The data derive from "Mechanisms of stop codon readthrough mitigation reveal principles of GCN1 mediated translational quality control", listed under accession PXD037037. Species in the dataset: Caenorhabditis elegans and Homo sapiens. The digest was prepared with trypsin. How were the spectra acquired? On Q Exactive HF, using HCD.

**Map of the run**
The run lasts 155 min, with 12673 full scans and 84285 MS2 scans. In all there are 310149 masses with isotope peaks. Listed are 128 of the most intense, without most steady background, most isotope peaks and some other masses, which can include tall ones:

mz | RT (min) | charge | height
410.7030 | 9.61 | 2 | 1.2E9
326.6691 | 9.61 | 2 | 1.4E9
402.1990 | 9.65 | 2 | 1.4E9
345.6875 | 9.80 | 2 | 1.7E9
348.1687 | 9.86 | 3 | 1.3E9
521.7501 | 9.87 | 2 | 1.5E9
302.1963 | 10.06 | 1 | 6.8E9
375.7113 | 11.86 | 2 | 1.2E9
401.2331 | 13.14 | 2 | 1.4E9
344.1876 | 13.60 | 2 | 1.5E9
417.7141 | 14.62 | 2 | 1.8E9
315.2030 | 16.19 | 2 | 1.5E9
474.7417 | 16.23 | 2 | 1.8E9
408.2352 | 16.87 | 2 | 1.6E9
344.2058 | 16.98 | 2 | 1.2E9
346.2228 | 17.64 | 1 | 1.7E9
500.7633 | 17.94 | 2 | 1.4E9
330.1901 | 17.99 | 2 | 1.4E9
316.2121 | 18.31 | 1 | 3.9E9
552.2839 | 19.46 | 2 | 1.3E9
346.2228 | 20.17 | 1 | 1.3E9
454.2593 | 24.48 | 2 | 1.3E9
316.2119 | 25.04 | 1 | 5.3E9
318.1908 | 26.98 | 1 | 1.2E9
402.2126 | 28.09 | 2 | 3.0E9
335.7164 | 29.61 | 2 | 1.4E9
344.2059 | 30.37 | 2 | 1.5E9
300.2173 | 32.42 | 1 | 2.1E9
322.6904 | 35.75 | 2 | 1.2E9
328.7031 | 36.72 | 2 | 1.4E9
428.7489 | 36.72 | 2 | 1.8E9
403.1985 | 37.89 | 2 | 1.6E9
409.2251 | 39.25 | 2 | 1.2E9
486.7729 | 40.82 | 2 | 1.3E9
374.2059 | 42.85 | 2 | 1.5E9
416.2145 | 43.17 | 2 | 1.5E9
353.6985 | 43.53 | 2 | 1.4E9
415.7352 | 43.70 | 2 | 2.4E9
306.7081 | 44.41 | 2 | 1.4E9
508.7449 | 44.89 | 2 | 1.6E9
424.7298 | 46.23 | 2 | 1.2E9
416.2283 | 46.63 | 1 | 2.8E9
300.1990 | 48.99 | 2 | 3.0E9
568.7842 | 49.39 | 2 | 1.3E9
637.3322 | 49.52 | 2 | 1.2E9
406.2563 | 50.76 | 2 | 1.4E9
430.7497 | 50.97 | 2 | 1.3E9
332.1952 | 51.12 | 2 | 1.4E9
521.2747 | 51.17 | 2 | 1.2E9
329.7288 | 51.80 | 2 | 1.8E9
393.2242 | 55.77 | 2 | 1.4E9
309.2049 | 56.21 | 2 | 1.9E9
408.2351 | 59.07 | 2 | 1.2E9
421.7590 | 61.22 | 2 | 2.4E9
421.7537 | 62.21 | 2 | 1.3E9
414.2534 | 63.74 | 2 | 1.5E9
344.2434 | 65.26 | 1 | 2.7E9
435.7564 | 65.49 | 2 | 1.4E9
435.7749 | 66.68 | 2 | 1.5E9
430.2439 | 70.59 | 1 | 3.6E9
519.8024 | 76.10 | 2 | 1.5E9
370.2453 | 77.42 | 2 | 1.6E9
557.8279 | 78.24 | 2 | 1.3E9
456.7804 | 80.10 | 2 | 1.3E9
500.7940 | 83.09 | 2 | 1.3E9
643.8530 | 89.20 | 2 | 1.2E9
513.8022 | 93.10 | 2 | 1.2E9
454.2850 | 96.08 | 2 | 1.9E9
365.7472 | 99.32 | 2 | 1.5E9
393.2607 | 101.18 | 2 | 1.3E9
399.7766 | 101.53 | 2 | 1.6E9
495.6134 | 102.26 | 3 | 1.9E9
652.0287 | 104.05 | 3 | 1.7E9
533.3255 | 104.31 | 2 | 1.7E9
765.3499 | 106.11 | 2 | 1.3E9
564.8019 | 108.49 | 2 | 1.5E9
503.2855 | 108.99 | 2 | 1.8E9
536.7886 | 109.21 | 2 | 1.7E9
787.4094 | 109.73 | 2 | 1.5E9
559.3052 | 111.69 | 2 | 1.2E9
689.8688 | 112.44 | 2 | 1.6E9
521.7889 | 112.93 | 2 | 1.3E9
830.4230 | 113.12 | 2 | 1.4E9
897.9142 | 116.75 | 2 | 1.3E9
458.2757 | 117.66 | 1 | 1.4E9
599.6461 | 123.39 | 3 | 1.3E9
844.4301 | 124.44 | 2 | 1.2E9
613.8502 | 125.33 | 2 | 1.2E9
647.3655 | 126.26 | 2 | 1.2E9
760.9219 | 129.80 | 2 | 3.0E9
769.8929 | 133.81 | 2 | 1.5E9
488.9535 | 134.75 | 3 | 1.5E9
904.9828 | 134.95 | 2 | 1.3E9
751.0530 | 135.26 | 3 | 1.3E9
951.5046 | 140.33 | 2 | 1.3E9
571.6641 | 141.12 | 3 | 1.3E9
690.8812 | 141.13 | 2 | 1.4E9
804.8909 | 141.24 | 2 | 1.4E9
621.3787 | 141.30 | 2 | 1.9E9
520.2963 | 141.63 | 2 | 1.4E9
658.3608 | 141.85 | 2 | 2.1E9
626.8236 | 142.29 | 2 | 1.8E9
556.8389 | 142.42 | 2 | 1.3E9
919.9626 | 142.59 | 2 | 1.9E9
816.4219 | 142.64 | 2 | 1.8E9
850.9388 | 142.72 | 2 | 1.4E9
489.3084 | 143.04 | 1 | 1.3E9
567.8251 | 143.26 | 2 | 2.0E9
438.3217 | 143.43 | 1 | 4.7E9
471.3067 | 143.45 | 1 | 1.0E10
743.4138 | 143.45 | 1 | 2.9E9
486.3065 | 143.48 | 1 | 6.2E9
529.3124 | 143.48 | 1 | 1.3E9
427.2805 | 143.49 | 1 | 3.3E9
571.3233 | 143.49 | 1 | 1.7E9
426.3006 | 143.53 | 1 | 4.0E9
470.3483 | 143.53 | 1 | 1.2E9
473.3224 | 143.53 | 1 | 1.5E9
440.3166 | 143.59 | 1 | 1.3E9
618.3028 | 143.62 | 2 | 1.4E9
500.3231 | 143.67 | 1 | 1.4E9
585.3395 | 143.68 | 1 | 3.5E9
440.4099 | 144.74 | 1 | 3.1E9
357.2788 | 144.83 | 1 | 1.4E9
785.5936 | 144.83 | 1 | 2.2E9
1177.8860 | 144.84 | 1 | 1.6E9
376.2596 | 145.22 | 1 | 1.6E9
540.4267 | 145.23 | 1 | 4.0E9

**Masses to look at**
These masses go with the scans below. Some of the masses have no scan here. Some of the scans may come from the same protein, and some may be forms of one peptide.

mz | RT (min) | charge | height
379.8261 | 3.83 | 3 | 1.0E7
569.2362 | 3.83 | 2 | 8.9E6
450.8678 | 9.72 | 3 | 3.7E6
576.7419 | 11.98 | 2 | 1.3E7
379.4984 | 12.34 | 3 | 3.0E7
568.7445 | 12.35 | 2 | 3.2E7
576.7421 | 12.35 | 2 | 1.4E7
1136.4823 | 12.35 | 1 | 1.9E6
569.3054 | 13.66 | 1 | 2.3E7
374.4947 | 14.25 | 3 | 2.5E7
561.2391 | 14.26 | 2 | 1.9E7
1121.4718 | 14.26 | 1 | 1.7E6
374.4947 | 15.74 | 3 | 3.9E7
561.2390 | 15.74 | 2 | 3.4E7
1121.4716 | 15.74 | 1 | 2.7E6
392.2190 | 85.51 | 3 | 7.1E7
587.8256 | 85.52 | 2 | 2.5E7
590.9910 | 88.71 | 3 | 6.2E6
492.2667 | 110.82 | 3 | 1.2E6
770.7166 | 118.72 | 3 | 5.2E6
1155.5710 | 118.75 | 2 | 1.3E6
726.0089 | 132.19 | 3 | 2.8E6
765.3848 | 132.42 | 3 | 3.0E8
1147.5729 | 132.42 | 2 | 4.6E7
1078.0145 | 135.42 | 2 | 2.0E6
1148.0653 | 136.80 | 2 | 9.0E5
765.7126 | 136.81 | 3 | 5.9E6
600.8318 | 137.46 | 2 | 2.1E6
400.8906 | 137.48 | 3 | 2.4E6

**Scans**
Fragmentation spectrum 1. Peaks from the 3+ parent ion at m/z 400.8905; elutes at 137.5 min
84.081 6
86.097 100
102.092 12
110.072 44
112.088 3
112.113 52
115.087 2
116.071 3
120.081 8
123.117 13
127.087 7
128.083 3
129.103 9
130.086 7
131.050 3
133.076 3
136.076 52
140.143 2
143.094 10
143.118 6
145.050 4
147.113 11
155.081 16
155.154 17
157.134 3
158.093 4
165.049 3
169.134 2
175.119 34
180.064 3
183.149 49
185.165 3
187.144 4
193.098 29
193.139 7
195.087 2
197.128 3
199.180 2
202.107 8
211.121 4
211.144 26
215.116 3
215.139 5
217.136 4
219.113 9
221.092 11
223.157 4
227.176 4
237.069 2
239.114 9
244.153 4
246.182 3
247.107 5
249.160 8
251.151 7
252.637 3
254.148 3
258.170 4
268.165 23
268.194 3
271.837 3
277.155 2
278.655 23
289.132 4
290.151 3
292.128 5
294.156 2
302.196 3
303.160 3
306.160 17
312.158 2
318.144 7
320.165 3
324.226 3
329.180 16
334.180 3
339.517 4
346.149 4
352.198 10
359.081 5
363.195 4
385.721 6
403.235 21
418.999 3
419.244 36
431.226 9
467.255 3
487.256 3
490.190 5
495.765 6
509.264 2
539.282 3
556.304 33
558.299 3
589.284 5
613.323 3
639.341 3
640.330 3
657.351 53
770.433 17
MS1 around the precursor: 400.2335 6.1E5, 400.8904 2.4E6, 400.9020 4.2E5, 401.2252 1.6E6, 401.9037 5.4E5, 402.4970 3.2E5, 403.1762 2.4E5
Fragment matches:
ion	m/z
y1 +R	175.119
y2 +M	306.160
y3 +L	419.244
y4 +H	556.304
y4^2	278.655
y5 +T	657.351
y5^2	329.180
y6 +I	770.433
y6^2	385.721
y7^2 +Y	467.255
y8^2 +G	495.765
b2 +(+26)-IA	211.144
b3 +G	268.165
b4 +Y	431.226
y1-17	158.093
y2-17	289.132
y4-17	539.282
y5-18	639.341
y5-17	640.330
y8-17^2	487.256
a1	112.113
a2	183.149
a4	403.235
internal IT-28	187.144
internal GY-28	193.098
internal IT-18	197.128
internal TH-28	211.121
internal IT	215.139
internal GY	221.092
internal HL-28	223.157
internal TH	239.114
internal YI-28	249.160
internal HL	251.151
internal YI	277.155
internal AGY	292.128
internal ITH	352.198
imm L/I	86.097
imm H	110.072
imm R-17	112.088
imm Y	136.076
Rank 1: (+26)-IAGYITHLMR
Reliability: fairly confident
From: Small ribosomal subunit protein eS17 (rps-17, O01692)

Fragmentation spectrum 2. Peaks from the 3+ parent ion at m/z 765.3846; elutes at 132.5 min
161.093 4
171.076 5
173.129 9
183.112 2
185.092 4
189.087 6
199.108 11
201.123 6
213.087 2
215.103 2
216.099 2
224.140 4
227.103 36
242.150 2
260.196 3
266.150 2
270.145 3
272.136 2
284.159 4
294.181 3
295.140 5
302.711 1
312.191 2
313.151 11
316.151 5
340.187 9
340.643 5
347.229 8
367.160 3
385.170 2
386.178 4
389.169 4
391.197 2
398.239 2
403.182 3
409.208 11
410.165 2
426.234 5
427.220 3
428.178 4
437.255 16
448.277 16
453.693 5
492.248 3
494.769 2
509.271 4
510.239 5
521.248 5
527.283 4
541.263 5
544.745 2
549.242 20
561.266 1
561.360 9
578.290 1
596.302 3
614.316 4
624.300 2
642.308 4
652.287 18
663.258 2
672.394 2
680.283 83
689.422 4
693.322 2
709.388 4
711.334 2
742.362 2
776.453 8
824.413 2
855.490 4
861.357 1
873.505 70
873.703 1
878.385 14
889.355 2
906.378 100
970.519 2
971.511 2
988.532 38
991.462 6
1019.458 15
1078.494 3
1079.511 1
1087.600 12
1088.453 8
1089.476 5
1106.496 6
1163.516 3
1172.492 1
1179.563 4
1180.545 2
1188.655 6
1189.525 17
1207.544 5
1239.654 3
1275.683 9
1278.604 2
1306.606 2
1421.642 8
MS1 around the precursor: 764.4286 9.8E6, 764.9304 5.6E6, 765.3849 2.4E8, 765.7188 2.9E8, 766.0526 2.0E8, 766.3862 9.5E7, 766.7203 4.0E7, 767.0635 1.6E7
Fragment matches:
ion	m/z
y2 +IK	260.196
y3 +S	347.229
y4 +T	448.277
y5 +L	561.360
y6 +Q	689.422
y7 +S	776.453
y8 +P	873.505
y8^2	437.255
y9 +D	988.532
y9^2	494.769
y10 +V	1087.600
y11 +T	1188.655
y12 +S	1275.683
b2 +RD	272.136
b3 +N	386.178
b4 +Y	549.242
b5 +M	680.283
b5^2	340.643
b6^2 +P	389.169
b7 +E	906.378
b7^2	453.693
b8 +I	1019.458
b8^2	510.239
b9 +S	1106.496
b10 +T	1207.544
b11 +V	1306.606
b12 +D	1421.642
y6-17	672.394
y8-18	855.490
y9-18	970.519
y9-17	971.511
b5-17	663.258
b7-17	889.355
b9-17	1089.476
b9-18^2	544.745
b10-18	1189.525
a4	521.248
a5	652.287
a7	878.385
a8	991.462
a9	1078.494
internal ST-28	161.093
internal ST-18	171.076
internal IS-28	173.129
internal IS-18	183.112
internal PS	185.092
internal ST	189.087
internal PE-28	199.108
internal IS	201.123
internal DP	213.087
internal VD	215.103
internal SQ	216.099
internal PE	227.103
internal QL	242.150
internal PSQ-18	295.140
internal PSQ	313.151
internal TVD	316.151
internal PEI	340.187
internal STVD	403.182
internal PSQL	426.234
internal PEIS	427.220
internal DPSQ	428.178
internal PSQLT	527.283
internal PSQLTS	614.316
Rank 1: RDNYMPEISTVDPSQLTSIK
Reliability: confident
From: Small ribosomal subunit protein eS17 (rps-17, O01692)

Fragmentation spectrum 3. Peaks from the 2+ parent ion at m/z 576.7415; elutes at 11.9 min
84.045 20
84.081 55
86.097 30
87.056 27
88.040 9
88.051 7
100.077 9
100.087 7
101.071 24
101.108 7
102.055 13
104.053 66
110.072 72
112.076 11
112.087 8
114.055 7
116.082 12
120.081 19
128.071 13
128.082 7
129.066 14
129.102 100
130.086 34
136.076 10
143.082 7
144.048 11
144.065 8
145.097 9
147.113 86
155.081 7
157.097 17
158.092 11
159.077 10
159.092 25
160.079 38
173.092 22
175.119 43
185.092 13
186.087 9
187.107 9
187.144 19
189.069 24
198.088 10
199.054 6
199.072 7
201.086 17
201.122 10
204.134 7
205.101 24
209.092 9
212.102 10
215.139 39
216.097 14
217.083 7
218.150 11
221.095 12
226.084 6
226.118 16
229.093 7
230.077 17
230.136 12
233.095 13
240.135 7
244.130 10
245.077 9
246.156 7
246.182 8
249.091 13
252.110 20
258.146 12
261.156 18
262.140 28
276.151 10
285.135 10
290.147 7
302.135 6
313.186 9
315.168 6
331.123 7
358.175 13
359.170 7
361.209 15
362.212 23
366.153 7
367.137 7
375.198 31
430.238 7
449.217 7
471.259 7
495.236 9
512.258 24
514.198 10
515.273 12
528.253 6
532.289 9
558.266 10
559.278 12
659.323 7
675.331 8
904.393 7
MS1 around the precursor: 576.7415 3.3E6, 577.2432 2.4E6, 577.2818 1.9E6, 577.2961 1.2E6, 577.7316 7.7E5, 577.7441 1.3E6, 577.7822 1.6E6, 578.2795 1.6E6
Fragment matches:
ion	m/z
y1 +K	147.113
y2 +N	261.156
y3 +N	375.198
y4 +H(ox)	528.253
y5 +F	675.331
y7 +ND	904.393
b2 +M(ox)T	249.091
y1-18	129.102
y1-17	130.086
y2-17	244.130
y3-17	358.175
b2-64	185.092
a2	221.095
internal TND	331.123
imm K-17	84.081
imm N	87.056
imm D	88.040
imm K	101.108
imm M	104.053
imm H	110.072
imm F	120.081
Rank 1: M(ox)TNDFH(ox)NNK
Reliability: tentative
From: Small ribosomal subunit protein eS17 (rps-17, O01692), if the peptide is right

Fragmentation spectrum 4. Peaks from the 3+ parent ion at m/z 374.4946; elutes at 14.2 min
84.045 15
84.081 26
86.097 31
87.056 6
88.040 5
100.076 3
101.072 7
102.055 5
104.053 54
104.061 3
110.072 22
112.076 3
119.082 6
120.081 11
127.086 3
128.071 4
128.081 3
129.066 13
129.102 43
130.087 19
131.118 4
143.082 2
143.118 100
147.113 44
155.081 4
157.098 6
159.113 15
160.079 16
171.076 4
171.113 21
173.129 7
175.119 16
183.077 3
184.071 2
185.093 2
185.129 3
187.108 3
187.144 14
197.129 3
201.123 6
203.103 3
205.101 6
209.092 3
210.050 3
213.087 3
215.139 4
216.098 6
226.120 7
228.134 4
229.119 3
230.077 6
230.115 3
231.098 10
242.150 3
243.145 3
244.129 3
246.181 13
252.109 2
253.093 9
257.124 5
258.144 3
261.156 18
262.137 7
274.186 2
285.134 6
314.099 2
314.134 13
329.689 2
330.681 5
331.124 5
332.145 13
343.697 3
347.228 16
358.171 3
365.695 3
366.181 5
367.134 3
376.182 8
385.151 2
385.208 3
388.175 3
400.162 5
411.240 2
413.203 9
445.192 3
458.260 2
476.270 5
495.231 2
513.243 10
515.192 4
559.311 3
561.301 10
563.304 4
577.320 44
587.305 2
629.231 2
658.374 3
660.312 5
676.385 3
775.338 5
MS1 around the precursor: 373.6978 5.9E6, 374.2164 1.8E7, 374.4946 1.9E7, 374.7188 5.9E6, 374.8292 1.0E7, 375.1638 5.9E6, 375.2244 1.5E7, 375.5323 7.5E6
Fragment matches:
ion	m/z
y1 +K	147.113
y2 +N	261.156
y3 +N(deam)	376.182
y4 +H	513.243
y4^2	257.124
y5 +F	660.312
y6 +D	775.338
y6^2	388.175
y7^2 +N	445.192
y1-18	129.102
y1-17	130.087
y2-18	243.145
y2-17	244.129
y3-18	358.171
y4-18	495.231
a2	205.101
internal TND	331.124
internal HN(deam)N	367.134
internal DFH	400.162
internal DFHN(deam)	515.192
imm K-17	84.081
imm N	87.056
imm D	88.040
imm M	104.053
imm H	110.072
imm F	120.081
Rank 1: MTNDFHN(deam)NK
Reliability: fairly confident
Other candidates: MTNDFHNN(deam)K (doubtful)
The doubt is over which residue is modified.
From: Small ribosomal subunit protein eS17 (rps-17, O01692)

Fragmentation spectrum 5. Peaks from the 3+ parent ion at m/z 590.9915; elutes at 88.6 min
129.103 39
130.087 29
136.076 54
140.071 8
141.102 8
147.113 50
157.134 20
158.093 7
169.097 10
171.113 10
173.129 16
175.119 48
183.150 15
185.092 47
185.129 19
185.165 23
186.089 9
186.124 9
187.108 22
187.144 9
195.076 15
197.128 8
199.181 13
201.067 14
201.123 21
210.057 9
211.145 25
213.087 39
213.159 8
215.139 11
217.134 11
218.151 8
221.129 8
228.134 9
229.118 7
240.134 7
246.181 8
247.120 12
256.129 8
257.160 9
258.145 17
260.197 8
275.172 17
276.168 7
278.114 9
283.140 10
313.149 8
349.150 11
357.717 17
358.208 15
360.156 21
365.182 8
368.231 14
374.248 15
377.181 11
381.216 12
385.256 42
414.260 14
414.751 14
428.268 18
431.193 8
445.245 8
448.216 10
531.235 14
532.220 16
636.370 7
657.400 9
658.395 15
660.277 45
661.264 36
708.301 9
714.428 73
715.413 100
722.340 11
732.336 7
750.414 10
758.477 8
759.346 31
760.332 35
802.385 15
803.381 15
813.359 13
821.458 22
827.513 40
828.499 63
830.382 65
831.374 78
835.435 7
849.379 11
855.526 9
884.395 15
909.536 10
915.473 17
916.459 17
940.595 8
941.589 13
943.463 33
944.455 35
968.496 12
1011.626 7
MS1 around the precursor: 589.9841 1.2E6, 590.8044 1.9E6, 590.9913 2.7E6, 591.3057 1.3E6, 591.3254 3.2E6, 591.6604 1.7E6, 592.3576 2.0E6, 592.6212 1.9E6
Fragment matches:
ion	m/z
y1 +R	175.119
y3 +PL	385.256
y5 +SK(cm)	658.395
y6 +G	715.413
y6^2	358.208
y7 +I	828.499
y7^2	414.751
b4	531.235
b5 +E	660.277
b6 +V	759.346
b7 +A	830.382
b8 +I	943.463
y1-17	158.093
y3-17	368.231
b7-17	813.359
a7	802.385
a8	915.473
internal IGS-18	240.134
internal IGS	258.145
Rank 1: RVC(cam)DEVAIIGSK(cm)PLR
Reliability: leaning
From: Small ribosomal subunit protein eS17 (rps-17, O01692), if the peptide is right

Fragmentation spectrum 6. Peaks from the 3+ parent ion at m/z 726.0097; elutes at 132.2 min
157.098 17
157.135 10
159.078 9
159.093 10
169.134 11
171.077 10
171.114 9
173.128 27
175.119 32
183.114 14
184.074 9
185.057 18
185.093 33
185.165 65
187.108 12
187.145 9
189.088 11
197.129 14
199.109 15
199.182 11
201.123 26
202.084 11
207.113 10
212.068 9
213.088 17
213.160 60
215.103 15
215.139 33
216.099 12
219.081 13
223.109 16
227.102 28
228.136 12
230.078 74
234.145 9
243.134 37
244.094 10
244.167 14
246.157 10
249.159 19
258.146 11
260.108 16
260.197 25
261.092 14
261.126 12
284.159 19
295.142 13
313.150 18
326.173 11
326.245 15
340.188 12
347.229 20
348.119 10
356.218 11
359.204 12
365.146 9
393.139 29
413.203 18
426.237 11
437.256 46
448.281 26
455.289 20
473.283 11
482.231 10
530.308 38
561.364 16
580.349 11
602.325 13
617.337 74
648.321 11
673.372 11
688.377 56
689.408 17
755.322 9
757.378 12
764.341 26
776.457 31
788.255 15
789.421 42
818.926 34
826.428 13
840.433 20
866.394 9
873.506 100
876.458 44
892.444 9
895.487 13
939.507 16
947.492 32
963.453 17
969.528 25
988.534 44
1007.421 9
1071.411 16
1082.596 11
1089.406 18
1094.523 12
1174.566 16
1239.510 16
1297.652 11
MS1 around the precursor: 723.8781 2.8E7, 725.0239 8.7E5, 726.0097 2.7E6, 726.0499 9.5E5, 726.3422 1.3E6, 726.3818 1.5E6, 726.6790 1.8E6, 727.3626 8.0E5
Relative to scan 2, this peptide measures about 118.12 Da lighter. Recurring here: scan 2's y2, y3, y4, y5, y7, y8, y8^2 and y9. Shifted by that mass: scan 2's b7 to 788.255 (b6 here), b10 to 1089.406 (b9 here).
Fragment matches:
ion	m/z
y2 +IK	260.197
y3 +S	347.229
y4 +T	448.281
y5 +L	561.364
y7 +SQ	776.457
y8 +P	873.506
y8^2	437.256
y9 +D	988.534
y15^2	818.926
y16^2 +M(ox)	892.444
b2 +DN	230.078
b3 +Y	393.139
b6 +M(ox)PE(na)	788.255
b9 +IST	1089.406
b2-18	212.068
b9-18	1071.411
b11-64	1239.510
a2	202.084
a3	365.146
internal PSQ-18	295.142
internal PSQ	313.150
internal TVDP	413.203
internal PSQL	426.237
Rank 1: DNYM(ox)PEISTVDPSQLTSIK plus a sodium ion in place of a proton (+21.982 Da), site not determined
Reliability: fairly confident
From: Small ribosomal subunit protein eS17 (rps-17, O01692)

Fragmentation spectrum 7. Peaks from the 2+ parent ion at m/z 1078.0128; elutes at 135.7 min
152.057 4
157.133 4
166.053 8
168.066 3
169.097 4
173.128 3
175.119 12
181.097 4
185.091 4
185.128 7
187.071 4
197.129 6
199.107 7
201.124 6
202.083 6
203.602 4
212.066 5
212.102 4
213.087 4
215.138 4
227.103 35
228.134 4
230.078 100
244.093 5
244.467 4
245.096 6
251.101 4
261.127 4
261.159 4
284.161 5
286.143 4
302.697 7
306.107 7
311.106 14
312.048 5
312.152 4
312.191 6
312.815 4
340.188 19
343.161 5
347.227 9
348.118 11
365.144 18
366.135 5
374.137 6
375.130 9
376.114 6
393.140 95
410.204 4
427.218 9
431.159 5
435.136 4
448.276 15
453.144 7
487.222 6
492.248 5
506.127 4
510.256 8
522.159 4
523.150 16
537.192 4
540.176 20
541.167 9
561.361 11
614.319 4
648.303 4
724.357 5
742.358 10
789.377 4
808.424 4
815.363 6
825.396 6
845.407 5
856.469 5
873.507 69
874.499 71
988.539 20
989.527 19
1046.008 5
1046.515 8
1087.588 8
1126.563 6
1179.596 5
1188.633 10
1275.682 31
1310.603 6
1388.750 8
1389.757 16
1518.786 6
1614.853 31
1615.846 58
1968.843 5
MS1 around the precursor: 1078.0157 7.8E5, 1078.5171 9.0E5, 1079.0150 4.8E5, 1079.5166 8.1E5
Fragment matches: no ion series assigned
Rank 1: unidentified

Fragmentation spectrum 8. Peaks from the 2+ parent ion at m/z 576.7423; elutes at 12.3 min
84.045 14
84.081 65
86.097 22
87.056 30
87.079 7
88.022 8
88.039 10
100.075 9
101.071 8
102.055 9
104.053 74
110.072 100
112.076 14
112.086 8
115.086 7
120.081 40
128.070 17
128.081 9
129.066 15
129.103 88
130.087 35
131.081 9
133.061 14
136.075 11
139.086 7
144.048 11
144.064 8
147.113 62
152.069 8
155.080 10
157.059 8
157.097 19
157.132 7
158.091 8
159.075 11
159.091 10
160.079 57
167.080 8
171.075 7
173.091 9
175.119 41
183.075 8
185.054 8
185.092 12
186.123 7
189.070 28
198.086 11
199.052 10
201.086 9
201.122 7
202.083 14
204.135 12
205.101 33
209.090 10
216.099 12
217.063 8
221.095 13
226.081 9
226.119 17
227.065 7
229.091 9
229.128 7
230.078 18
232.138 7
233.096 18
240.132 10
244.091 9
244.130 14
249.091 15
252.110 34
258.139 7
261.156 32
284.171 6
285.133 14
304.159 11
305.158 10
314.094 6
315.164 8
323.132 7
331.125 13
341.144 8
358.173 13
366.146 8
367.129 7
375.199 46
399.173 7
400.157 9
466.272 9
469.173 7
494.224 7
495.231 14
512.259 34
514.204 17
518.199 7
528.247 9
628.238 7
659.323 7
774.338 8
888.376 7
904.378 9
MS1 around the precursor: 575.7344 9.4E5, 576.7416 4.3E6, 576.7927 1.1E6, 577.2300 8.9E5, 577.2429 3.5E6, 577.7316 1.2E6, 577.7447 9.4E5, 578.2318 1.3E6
Fragment matches: no ion series assigned
Rank 1: no confident match

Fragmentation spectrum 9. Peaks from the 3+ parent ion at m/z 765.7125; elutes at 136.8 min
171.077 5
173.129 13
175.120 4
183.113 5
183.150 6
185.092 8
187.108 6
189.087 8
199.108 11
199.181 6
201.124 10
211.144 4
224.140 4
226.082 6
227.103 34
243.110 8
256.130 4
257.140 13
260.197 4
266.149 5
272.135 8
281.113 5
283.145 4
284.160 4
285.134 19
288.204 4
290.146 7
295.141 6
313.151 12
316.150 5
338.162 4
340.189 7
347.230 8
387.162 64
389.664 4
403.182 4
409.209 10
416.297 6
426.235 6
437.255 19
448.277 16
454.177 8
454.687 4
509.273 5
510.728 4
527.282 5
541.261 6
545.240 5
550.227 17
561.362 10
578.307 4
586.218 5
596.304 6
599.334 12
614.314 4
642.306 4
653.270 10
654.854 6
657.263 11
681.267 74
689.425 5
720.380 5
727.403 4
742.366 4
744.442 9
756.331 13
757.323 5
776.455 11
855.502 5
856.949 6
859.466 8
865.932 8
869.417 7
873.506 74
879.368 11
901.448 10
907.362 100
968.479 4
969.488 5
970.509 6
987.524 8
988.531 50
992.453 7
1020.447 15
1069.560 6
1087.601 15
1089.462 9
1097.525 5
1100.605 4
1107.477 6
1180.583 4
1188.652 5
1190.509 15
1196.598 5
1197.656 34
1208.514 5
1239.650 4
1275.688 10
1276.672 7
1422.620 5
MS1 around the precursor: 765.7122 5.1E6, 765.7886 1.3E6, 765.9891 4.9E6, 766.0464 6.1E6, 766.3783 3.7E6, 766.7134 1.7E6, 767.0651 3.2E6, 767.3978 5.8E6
Against scan 2, this peptide measures about 0.98 Da heavier. Shared peaks include that scan's y6, y7, y8, y8^2, y9, y10, y11 and y12. Shifted by that mass, divided by the ion's charge: that scan's b3 to 387.162, b4 to 550.227, b5 to 681.267, b6^2 to 389.664, b7 to 907.362.
Fragment matches:
ion	m/z
y2 +IK	260.197
y3 +S	347.230
y4 +T	448.277
y5 +L	561.362
y6 +Q	689.425
y7 +S	776.455
y8 +P	873.506
y8^2	437.255
y9 +D	988.531
y10 +V	1087.601
y11 +T	1188.652
y12 +S	1275.688
b2 +RD	272.135
b3 +N(deam)	387.162
b4 +Y	550.227
b5 +M	681.267
b6^2 +P	389.664
b7 +E	907.362
b8 +I	1020.447
b8^2	510.728
b9 +S	1107.477
b12 +TVD	1422.620
y8-18	855.502
b9-18	1089.462
b9-18^2	545.240
b10-18	1190.509
a5	653.270
a7	879.368
a8	992.453
internal ST-18	171.077
internal IS-28	173.129
internal IS-18	183.113
internal PS	185.092
internal ST	189.087
internal PE-28	199.108
internal IS	201.124
internal PE	227.103
internal PSQ-18	295.141
internal PSQ	313.151
internal TVD	316.150
internal PEI	340.189
internal STVD	403.182
internal PSQL	426.235
internal PSQLT	527.282
internal PSQLTS	614.314
Rank 1: RDN(deam)YMPEISTVDPSQLTSIK
Reliability: confident
From: Small ribosomal subunit protein eS17 (rps-17, O01692)

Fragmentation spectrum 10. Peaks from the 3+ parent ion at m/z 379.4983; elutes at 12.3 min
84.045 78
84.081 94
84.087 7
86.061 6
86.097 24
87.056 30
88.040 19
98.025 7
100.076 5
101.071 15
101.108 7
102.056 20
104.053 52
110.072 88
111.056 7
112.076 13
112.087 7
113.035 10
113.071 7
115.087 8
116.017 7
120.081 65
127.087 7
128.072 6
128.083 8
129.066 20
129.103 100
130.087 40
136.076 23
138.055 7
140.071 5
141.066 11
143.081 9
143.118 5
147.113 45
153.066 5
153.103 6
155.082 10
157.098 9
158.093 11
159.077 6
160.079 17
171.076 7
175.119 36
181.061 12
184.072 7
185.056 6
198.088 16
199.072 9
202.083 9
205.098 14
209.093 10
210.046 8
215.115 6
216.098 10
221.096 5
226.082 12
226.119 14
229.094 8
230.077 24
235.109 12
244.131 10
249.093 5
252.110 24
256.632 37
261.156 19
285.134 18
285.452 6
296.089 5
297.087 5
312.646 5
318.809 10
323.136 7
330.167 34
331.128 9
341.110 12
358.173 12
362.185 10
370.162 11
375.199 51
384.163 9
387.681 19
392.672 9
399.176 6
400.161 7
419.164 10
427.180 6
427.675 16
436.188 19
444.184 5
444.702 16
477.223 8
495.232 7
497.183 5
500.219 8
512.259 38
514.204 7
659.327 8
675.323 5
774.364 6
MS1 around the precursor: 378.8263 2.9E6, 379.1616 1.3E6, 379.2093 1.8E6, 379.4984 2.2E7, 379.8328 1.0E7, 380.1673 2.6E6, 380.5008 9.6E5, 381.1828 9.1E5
Fragment matches:
ion	m/z
y1 +K	147.113
y2 +N	261.156
y3 +N	375.199
y4 +H	512.259
y4^2	256.632
y5 +F	659.327
y5^2	330.167
y6^2 +D	387.681
y7^2 +N	444.702
y8^2 +T	495.232
b2 +M(ox)T	249.093
y1-18	129.103
y1-17	130.087
y2-17	244.131
y3-17	358.173
y7-17^2	436.188
a2	221.096
internal TND	331.128
internal FHN	399.176
internal DFH	400.161
internal NDFH	514.204
imm K-17	84.081
imm N	87.056
imm D	88.040
imm K	101.108
imm M	104.053
imm H	110.072
imm F	120.081
Rank 1: M(ox)TNDFHNNK
Reliability: confident
From: Small ribosomal subunit protein eS17 (rps-17, O01692)

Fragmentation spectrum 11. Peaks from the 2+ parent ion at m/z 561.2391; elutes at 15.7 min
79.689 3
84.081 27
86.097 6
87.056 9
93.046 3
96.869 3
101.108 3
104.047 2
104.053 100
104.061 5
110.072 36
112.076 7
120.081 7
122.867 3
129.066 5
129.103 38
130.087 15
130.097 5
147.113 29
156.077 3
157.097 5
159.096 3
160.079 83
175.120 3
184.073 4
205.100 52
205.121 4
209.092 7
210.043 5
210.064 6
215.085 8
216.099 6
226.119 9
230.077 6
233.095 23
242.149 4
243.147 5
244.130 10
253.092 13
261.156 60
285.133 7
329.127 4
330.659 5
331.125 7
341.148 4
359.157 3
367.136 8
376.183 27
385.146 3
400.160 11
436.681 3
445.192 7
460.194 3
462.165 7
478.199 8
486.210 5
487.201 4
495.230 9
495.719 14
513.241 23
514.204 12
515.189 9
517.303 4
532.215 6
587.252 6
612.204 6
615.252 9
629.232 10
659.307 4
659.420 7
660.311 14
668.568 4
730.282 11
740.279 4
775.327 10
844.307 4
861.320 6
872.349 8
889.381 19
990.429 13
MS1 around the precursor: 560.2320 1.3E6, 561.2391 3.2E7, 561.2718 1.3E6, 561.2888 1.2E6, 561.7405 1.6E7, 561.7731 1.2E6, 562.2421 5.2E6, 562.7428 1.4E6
Same neutral mass as scan 4, in a different charge state. Shared peaks include scan 4's y1, y2, y3, y4, y5 and y7^2.
Fragment matches:
ion	m/z
y1 +K	147.113
y2 +N	261.156
y3 +N(deam)	376.183
y4 +H	513.241
y5 +F	660.311
y5^2	330.659
y7 +ND	889.381
y7^2	445.192
y8 +T	990.429
y8^2	495.719
b2 +MT	233.095
b4 +ND	462.165
b7 +FHN(deam)	861.320
y1-18	129.103
y1-17	130.087
y2-18	243.147
y2-17	244.130
y3-17	359.157
y4-18	495.230
y7-17	872.349
y7-17^2	436.681
y8-17^2	487.201
b2-18	215.085
b3-18	329.127
a2	205.100
internal TN	216.099
internal ND	230.077
internal HN(deam)	253.092
internal FH	285.133
internal TND	331.125
internal HN(deam)N	367.136
internal DFH	400.160
internal NDFH	514.204
internal DFHN(deam)	515.189
imm K-17	84.081
imm N	87.056
imm K	101.108
imm M	104.053
imm H	110.072
imm F	120.081
Rank 1: MTNDFHN(deam)NK
Reliability: confident
From: Small ribosomal subunit protein eS17 (rps-17, O01692)

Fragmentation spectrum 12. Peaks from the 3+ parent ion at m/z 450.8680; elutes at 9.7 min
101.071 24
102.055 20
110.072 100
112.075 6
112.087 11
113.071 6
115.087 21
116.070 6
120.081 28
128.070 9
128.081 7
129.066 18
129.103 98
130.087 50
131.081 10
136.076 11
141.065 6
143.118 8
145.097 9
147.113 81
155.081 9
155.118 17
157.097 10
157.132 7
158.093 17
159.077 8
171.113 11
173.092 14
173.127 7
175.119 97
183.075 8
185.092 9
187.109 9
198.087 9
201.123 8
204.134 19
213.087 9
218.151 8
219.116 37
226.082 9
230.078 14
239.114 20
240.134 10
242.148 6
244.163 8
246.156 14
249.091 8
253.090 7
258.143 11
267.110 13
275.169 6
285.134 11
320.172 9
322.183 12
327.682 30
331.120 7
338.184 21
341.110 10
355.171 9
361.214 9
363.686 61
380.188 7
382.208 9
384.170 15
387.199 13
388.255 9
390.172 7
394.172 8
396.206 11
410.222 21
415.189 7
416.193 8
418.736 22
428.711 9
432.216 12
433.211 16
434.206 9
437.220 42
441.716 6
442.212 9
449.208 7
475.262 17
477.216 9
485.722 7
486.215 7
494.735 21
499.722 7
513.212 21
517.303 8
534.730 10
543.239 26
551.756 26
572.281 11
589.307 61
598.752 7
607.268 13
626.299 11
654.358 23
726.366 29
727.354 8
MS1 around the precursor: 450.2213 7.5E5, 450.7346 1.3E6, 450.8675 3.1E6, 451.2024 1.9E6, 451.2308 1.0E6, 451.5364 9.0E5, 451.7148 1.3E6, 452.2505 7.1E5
Compared with scan 10, the neutral mass is about 214.11 Da heavier. The peaks in common include that scan's b2. Moved by the same mass, divided by the ion's charge: scan 10's y2 to 475.262 (y3 here), y3 to 589.307 (y4 here), y4 to 726.366 (y5 here), y4^2 to 363.686 (y5^2 here), y5^2 to 437.220 (y6^2 here).
Fragment matches:
ion	m/z
y1 +R	175.119
y3 +NK(cm)	475.262
y4 +N	589.307
y5 +H	726.366
y5^2	363.686
y6^2 +F	437.220
y7^2 +D	494.735
y8^2 +N	551.756
b2 +M(ox)T	249.091
y1-17	158.093
y4-17	572.281
y5-17^2	355.171
y6-17^2	428.711
y8-17^2	543.239
b2-64	185.092
imm H	110.072
imm R-17	112.087
imm F	120.081
Rank 1: M(ox)TNDFHNNK(cm)R
Reliability: leaning
From: Small ribosomal subunit protein eS17 (rps-17, O01692), if the peptide is right

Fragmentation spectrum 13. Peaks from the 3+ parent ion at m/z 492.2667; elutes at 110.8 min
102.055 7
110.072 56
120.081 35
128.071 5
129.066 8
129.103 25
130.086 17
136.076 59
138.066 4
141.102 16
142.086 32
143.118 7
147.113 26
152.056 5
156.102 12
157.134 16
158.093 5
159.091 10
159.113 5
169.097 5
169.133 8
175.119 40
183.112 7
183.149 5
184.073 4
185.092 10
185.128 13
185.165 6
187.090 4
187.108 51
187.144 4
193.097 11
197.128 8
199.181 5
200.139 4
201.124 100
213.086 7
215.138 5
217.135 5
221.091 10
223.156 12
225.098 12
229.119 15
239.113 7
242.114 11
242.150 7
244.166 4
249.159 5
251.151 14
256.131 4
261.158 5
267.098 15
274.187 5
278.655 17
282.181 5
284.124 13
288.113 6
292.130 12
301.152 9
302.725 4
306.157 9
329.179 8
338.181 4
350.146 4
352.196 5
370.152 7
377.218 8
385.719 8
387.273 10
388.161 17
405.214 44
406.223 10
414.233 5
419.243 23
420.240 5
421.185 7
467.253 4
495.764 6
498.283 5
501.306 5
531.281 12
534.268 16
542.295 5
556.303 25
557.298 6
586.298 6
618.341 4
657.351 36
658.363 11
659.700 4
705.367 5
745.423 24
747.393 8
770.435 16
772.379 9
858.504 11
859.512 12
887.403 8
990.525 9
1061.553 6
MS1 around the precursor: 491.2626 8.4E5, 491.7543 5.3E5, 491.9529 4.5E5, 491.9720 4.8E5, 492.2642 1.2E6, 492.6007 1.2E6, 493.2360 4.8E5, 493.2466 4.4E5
Against scan 1, the neutral mass is about 274.13 Da heavier. Recurring here: that scan's y4, y4^2, y5, y5^2, y6, y6^2, y7^2 and y8^2. Moved by the same mass: that scan's b3 to 542.295 (b5 here), b4 to 705.367 (b6 here).
Fragment matches:
ion	m/z
y1 +R	175.119
y2 +M	306.157
y3 +L	419.243
y4 +H	556.303
y4^2	278.655
y5 +T	657.351
y5^2	329.179
y6 +I	770.435
y6^2	385.719
y7^2 +Y	467.253
y8 +G	990.525
y8^2	495.764
y9 +A	1061.553
y9^2	531.281
b2 +NK(cm)	301.152
b3 +I	414.233
b5 +AG	542.295
b6 +Y	705.367
y1-17	158.093
b2-17	284.124
internal IAG	242.150
internal AGY	292.130
internal ITH	352.196
internal IAGY	405.214
imm H	110.072
imm Y	136.076
Rank 1: NK(cm)IAGYITHLMR
Reliability: leaning
From: Small ribosomal subunit protein eS17 (rps-17, O01692), if the peptide is right

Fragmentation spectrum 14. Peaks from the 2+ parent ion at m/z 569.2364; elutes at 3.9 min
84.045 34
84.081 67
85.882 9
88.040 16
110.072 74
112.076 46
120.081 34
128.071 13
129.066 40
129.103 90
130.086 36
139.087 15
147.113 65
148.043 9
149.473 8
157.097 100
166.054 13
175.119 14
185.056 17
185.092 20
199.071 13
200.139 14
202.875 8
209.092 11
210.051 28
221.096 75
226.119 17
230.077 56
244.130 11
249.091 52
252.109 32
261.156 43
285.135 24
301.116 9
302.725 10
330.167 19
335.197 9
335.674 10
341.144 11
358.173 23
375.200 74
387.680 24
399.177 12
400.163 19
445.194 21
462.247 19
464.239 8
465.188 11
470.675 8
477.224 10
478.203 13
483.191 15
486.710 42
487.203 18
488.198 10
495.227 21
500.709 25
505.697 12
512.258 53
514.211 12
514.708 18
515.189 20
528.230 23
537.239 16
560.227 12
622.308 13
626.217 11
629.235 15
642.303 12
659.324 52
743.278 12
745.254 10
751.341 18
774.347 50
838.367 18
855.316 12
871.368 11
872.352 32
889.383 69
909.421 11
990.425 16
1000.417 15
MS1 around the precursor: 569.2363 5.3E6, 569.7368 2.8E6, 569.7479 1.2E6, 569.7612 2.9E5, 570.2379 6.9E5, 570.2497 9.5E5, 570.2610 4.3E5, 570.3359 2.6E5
Against scan 10, the neutral mass is about 0.99 Da heavier. The peaks in common include scan 10's b2, y1, y2, y3, y4, y5, y5^2 and y6^2. Moved by the same mass, divided by the ion's charge: scan 10's y7^2 to 445.194.
Fragment matches:
ion	m/z
y1 +K	147.113
y2 +N	261.156
y3 +N	375.200
y4 +H	512.258
y5 +F	659.324
y5^2	330.167
y6 +D	774.347
y6^2	387.680
y7 +N(deam)	889.383
y7^2	445.194
y8 +T	990.425
b2 +M(ox)T	249.091
b5 +N(deam)DF	626.217
y1-18	129.103
y1-17	130.086
y2-17	244.130
y3-17	358.173
y4-17	495.227
y5-17	642.303
y7-18	871.368
y7-17	872.352
y8-18^2	486.710
y8-17^2	487.203
b2-64	185.092
a2	221.096
prec-64^2	537.239
prec-18^2	560.227
internal HN	252.109
internal FH	285.135
internal FHN	399.177
internal DFH	400.163
internal N(deam)DFH	515.189
imm K-17	84.081
imm D	88.040
imm H	110.072
imm F	120.081
Rank 1: M(ox)TN(deam)DFHNNK
Reliability: confident
From: Small ribosomal subunit protein eS17 (rps-17, O01692)

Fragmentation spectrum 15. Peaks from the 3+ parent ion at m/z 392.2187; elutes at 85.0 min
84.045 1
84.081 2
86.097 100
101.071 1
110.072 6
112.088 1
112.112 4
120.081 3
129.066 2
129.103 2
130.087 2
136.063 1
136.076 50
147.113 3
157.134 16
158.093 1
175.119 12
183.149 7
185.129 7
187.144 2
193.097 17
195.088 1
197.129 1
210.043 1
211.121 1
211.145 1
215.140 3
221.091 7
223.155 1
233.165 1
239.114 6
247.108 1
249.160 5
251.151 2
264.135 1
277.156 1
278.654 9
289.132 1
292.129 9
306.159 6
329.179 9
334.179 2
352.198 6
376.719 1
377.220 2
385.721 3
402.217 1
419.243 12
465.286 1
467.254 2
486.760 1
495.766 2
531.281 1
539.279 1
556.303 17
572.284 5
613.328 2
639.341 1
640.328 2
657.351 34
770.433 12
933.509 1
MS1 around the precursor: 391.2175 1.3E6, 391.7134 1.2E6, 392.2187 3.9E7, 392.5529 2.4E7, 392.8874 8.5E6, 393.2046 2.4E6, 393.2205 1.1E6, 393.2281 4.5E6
Compared with scan 1, the neutral mass is about 26.02 Da lighter. The peaks in common include scan 1's y4, y4^2, y5, y5^2, y6, y6^2, y7^2 and y8^2. Moved by the same mass: scan 1's b2 to 185.129.
Fragment matches:
ion	m/z
y1 +R	175.119
y2 +M	306.159
y3 +L	419.243
y4 +H	556.303
y4^2	278.654
y5 +T	657.351
y5^2	329.179
y6 +I	770.433
y6^2	385.721
y7 +Y	933.509
y7^2	467.254
y8^2 +G	495.766
y9^2 +A	531.281
b2 +IA	185.129
y1-17	158.093
y2-17	289.132
y3-17	402.217
y4-17	539.279
y5-18	639.341
y5-17	640.328
y6-18^2	376.719
y8-18^2	486.760
a2	157.134
internal AG-28	101.071
internal AG	129.066
internal IT-28	187.144
internal GY-28	193.097
internal IT-18	197.129
internal TH-28	211.121
internal IT	215.140
internal GY	221.091
internal HL-28	223.155
internal TH	239.114
internal YI-28	249.160
internal HL	251.151
internal YI	277.156
internal AGY	292.129
internal ITH	352.198
internal ITHL	465.286
imm L/I	86.097
imm H	110.072
imm R-17	112.088
imm Y	136.076
Rank 1: IAGYITHLMR
Reliability: confident
From: Small ribosomal subunit protein eS17 (rps-17, O01692)

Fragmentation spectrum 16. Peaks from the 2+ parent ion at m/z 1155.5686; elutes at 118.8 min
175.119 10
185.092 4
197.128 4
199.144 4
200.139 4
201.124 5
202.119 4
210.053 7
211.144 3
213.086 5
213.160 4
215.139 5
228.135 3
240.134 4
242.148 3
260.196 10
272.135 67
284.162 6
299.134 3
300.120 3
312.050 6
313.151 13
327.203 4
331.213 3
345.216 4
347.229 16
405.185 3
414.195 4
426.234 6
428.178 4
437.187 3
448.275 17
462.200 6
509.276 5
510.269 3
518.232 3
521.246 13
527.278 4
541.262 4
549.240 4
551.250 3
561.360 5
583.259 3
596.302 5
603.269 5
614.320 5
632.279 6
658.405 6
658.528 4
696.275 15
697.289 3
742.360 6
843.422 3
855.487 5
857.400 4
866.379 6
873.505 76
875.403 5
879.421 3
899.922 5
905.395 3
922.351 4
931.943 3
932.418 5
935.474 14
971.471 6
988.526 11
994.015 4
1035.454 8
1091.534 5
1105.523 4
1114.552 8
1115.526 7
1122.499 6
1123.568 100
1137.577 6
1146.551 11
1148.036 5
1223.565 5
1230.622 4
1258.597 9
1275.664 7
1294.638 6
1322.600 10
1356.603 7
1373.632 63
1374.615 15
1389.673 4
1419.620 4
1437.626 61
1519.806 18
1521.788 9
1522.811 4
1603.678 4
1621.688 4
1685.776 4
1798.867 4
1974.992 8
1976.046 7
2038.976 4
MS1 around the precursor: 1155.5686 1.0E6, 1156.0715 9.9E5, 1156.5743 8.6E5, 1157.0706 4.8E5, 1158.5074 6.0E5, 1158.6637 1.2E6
Compared with scan 2, the neutral mass is about 15.99 Da heavier. Shared peaks include that scan's b4, y2, y3, y4, y5, y8, y9 and y12. Shifted by that mass: scan 2's b5 to 696.275, b8 to 1035.454, b9 to 1122.499, b11 to 1322.600, b12 to 1437.626.
Fragment matches:
ion	m/z
y2 +IK	260.196
y3 +S	347.229
y4 +T	448.275
y5 +L	561.360
y8 +PSQ	873.505
y9 +D	988.526
y12 +STV	1275.664
y18	2038.976
b2 +RD	272.135
b4 +NY	549.240
b5 +M(ox)	696.275
b8 +PEI	1035.454
b9 +S	1122.499
b11 +TV	1322.600
b12 +D	1437.626
b16^2	931.943
y8-18	855.487
y18-64	1974.992
b5-64	632.279
b10-18^2	603.269
b11-64	1258.597
b12-64	1373.632
b12-18	1419.620
b15-64	1685.776
b15-18^2	866.379
b16-64	1798.867
a4	521.246
prec-64^2	1123.568
prec-18^2	1146.551
internal DPS	300.120
internal PSQ	313.151
internal PSQL	426.234
internal DPSQ	428.178
internal PSQLT	527.278
Rank 1: RDNYM(ox)PEISTVDPSQLTSIK
Reliability: confident
From: Small ribosomal subunit protein eS17 (rps-17, O01692)

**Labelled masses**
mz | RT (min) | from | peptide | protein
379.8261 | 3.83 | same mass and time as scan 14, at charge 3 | M(ox)TN(deam)DFHNNK | rps-17
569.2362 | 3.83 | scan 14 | M(ox)TN(deam)DFHNNK | rps-17
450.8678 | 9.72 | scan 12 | M(ox)TNDFHNNK(cm)R (uncertain) | rps-17, if the peptide is right
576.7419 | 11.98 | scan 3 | M(ox)TNDFH(ox)NNK (only a guess) | rps-17, if the peptide is right
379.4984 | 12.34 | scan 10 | M(ox)TNDFHNNK | rps-17
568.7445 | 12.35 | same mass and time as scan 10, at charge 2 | M(ox)TNDFHNNK | rps-17
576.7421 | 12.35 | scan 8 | not assigned | -
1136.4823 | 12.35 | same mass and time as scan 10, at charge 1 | M(ox)TNDFHNNK | rps-17
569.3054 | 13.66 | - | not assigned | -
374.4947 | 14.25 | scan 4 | MTNDFHN(deam)NK (site uncertain) | rps-17
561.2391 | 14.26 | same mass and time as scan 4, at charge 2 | MTNDFHN(deam)NK (site uncertain) | rps-17
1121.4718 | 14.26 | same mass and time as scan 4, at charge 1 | MTNDFHN(deam)NK (site uncertain) | rps-17
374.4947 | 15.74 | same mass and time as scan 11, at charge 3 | MTNDFHN(deam)NK | rps-17
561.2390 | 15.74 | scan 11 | MTNDFHN(deam)NK | rps-17
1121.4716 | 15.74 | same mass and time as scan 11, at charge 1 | MTNDFHN(deam)NK | rps-17
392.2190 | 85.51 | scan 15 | IAGYITHLMR | rps-17
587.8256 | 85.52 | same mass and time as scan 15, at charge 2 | IAGYITHLMR | rps-17
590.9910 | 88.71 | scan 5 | RVC(cam)DEVAIIGSK(cm)PLR (uncertain) | rps-17, if the peptide is right
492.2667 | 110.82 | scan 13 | NK(cm)IAGYITHLMR (uncertain) | rps-17, if the peptide is right
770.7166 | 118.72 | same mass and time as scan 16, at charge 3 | RDNYM(ox)PEISTVDPSQLTSIK | rps-17
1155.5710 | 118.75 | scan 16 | RDNYM(ox)PEISTVDPSQLTSIK | rps-17
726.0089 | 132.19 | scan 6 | DNYM(ox)PEISTVDPSQLTSIK with a sodium ion in place of a proton (+21.982 Da) (unlocalised) | rps-17
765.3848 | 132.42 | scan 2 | RDNYMPEISTVDPSQLTSIK | rps-17
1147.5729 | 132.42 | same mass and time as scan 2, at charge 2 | RDNYMPEISTVDPSQLTSIK | rps-17
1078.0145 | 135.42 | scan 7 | not assigned | -
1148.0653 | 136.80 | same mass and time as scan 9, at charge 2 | RDN(deam)YMPEISTVDPSQLTSIK | rps-17
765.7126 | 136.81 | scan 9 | RDN(deam)YMPEISTVDPSQLTSIK | rps-17
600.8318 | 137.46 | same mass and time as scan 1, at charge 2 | (+26)-IAGYITHLMR | rps-17
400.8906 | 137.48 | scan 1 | (+26)-IAGYITHLMR | rps-17

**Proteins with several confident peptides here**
- Scans 1, 2, 4, 6, 9, 10, 11, 14, 15 and 16: 4 peptides of Small ribosomal subunit protein eS17 (rps-17, O01692). These scans cover residues 24-32, 50-59 and 81-100 of its 130 residues. Scans 3, 5, 12 and 13 may belong here too.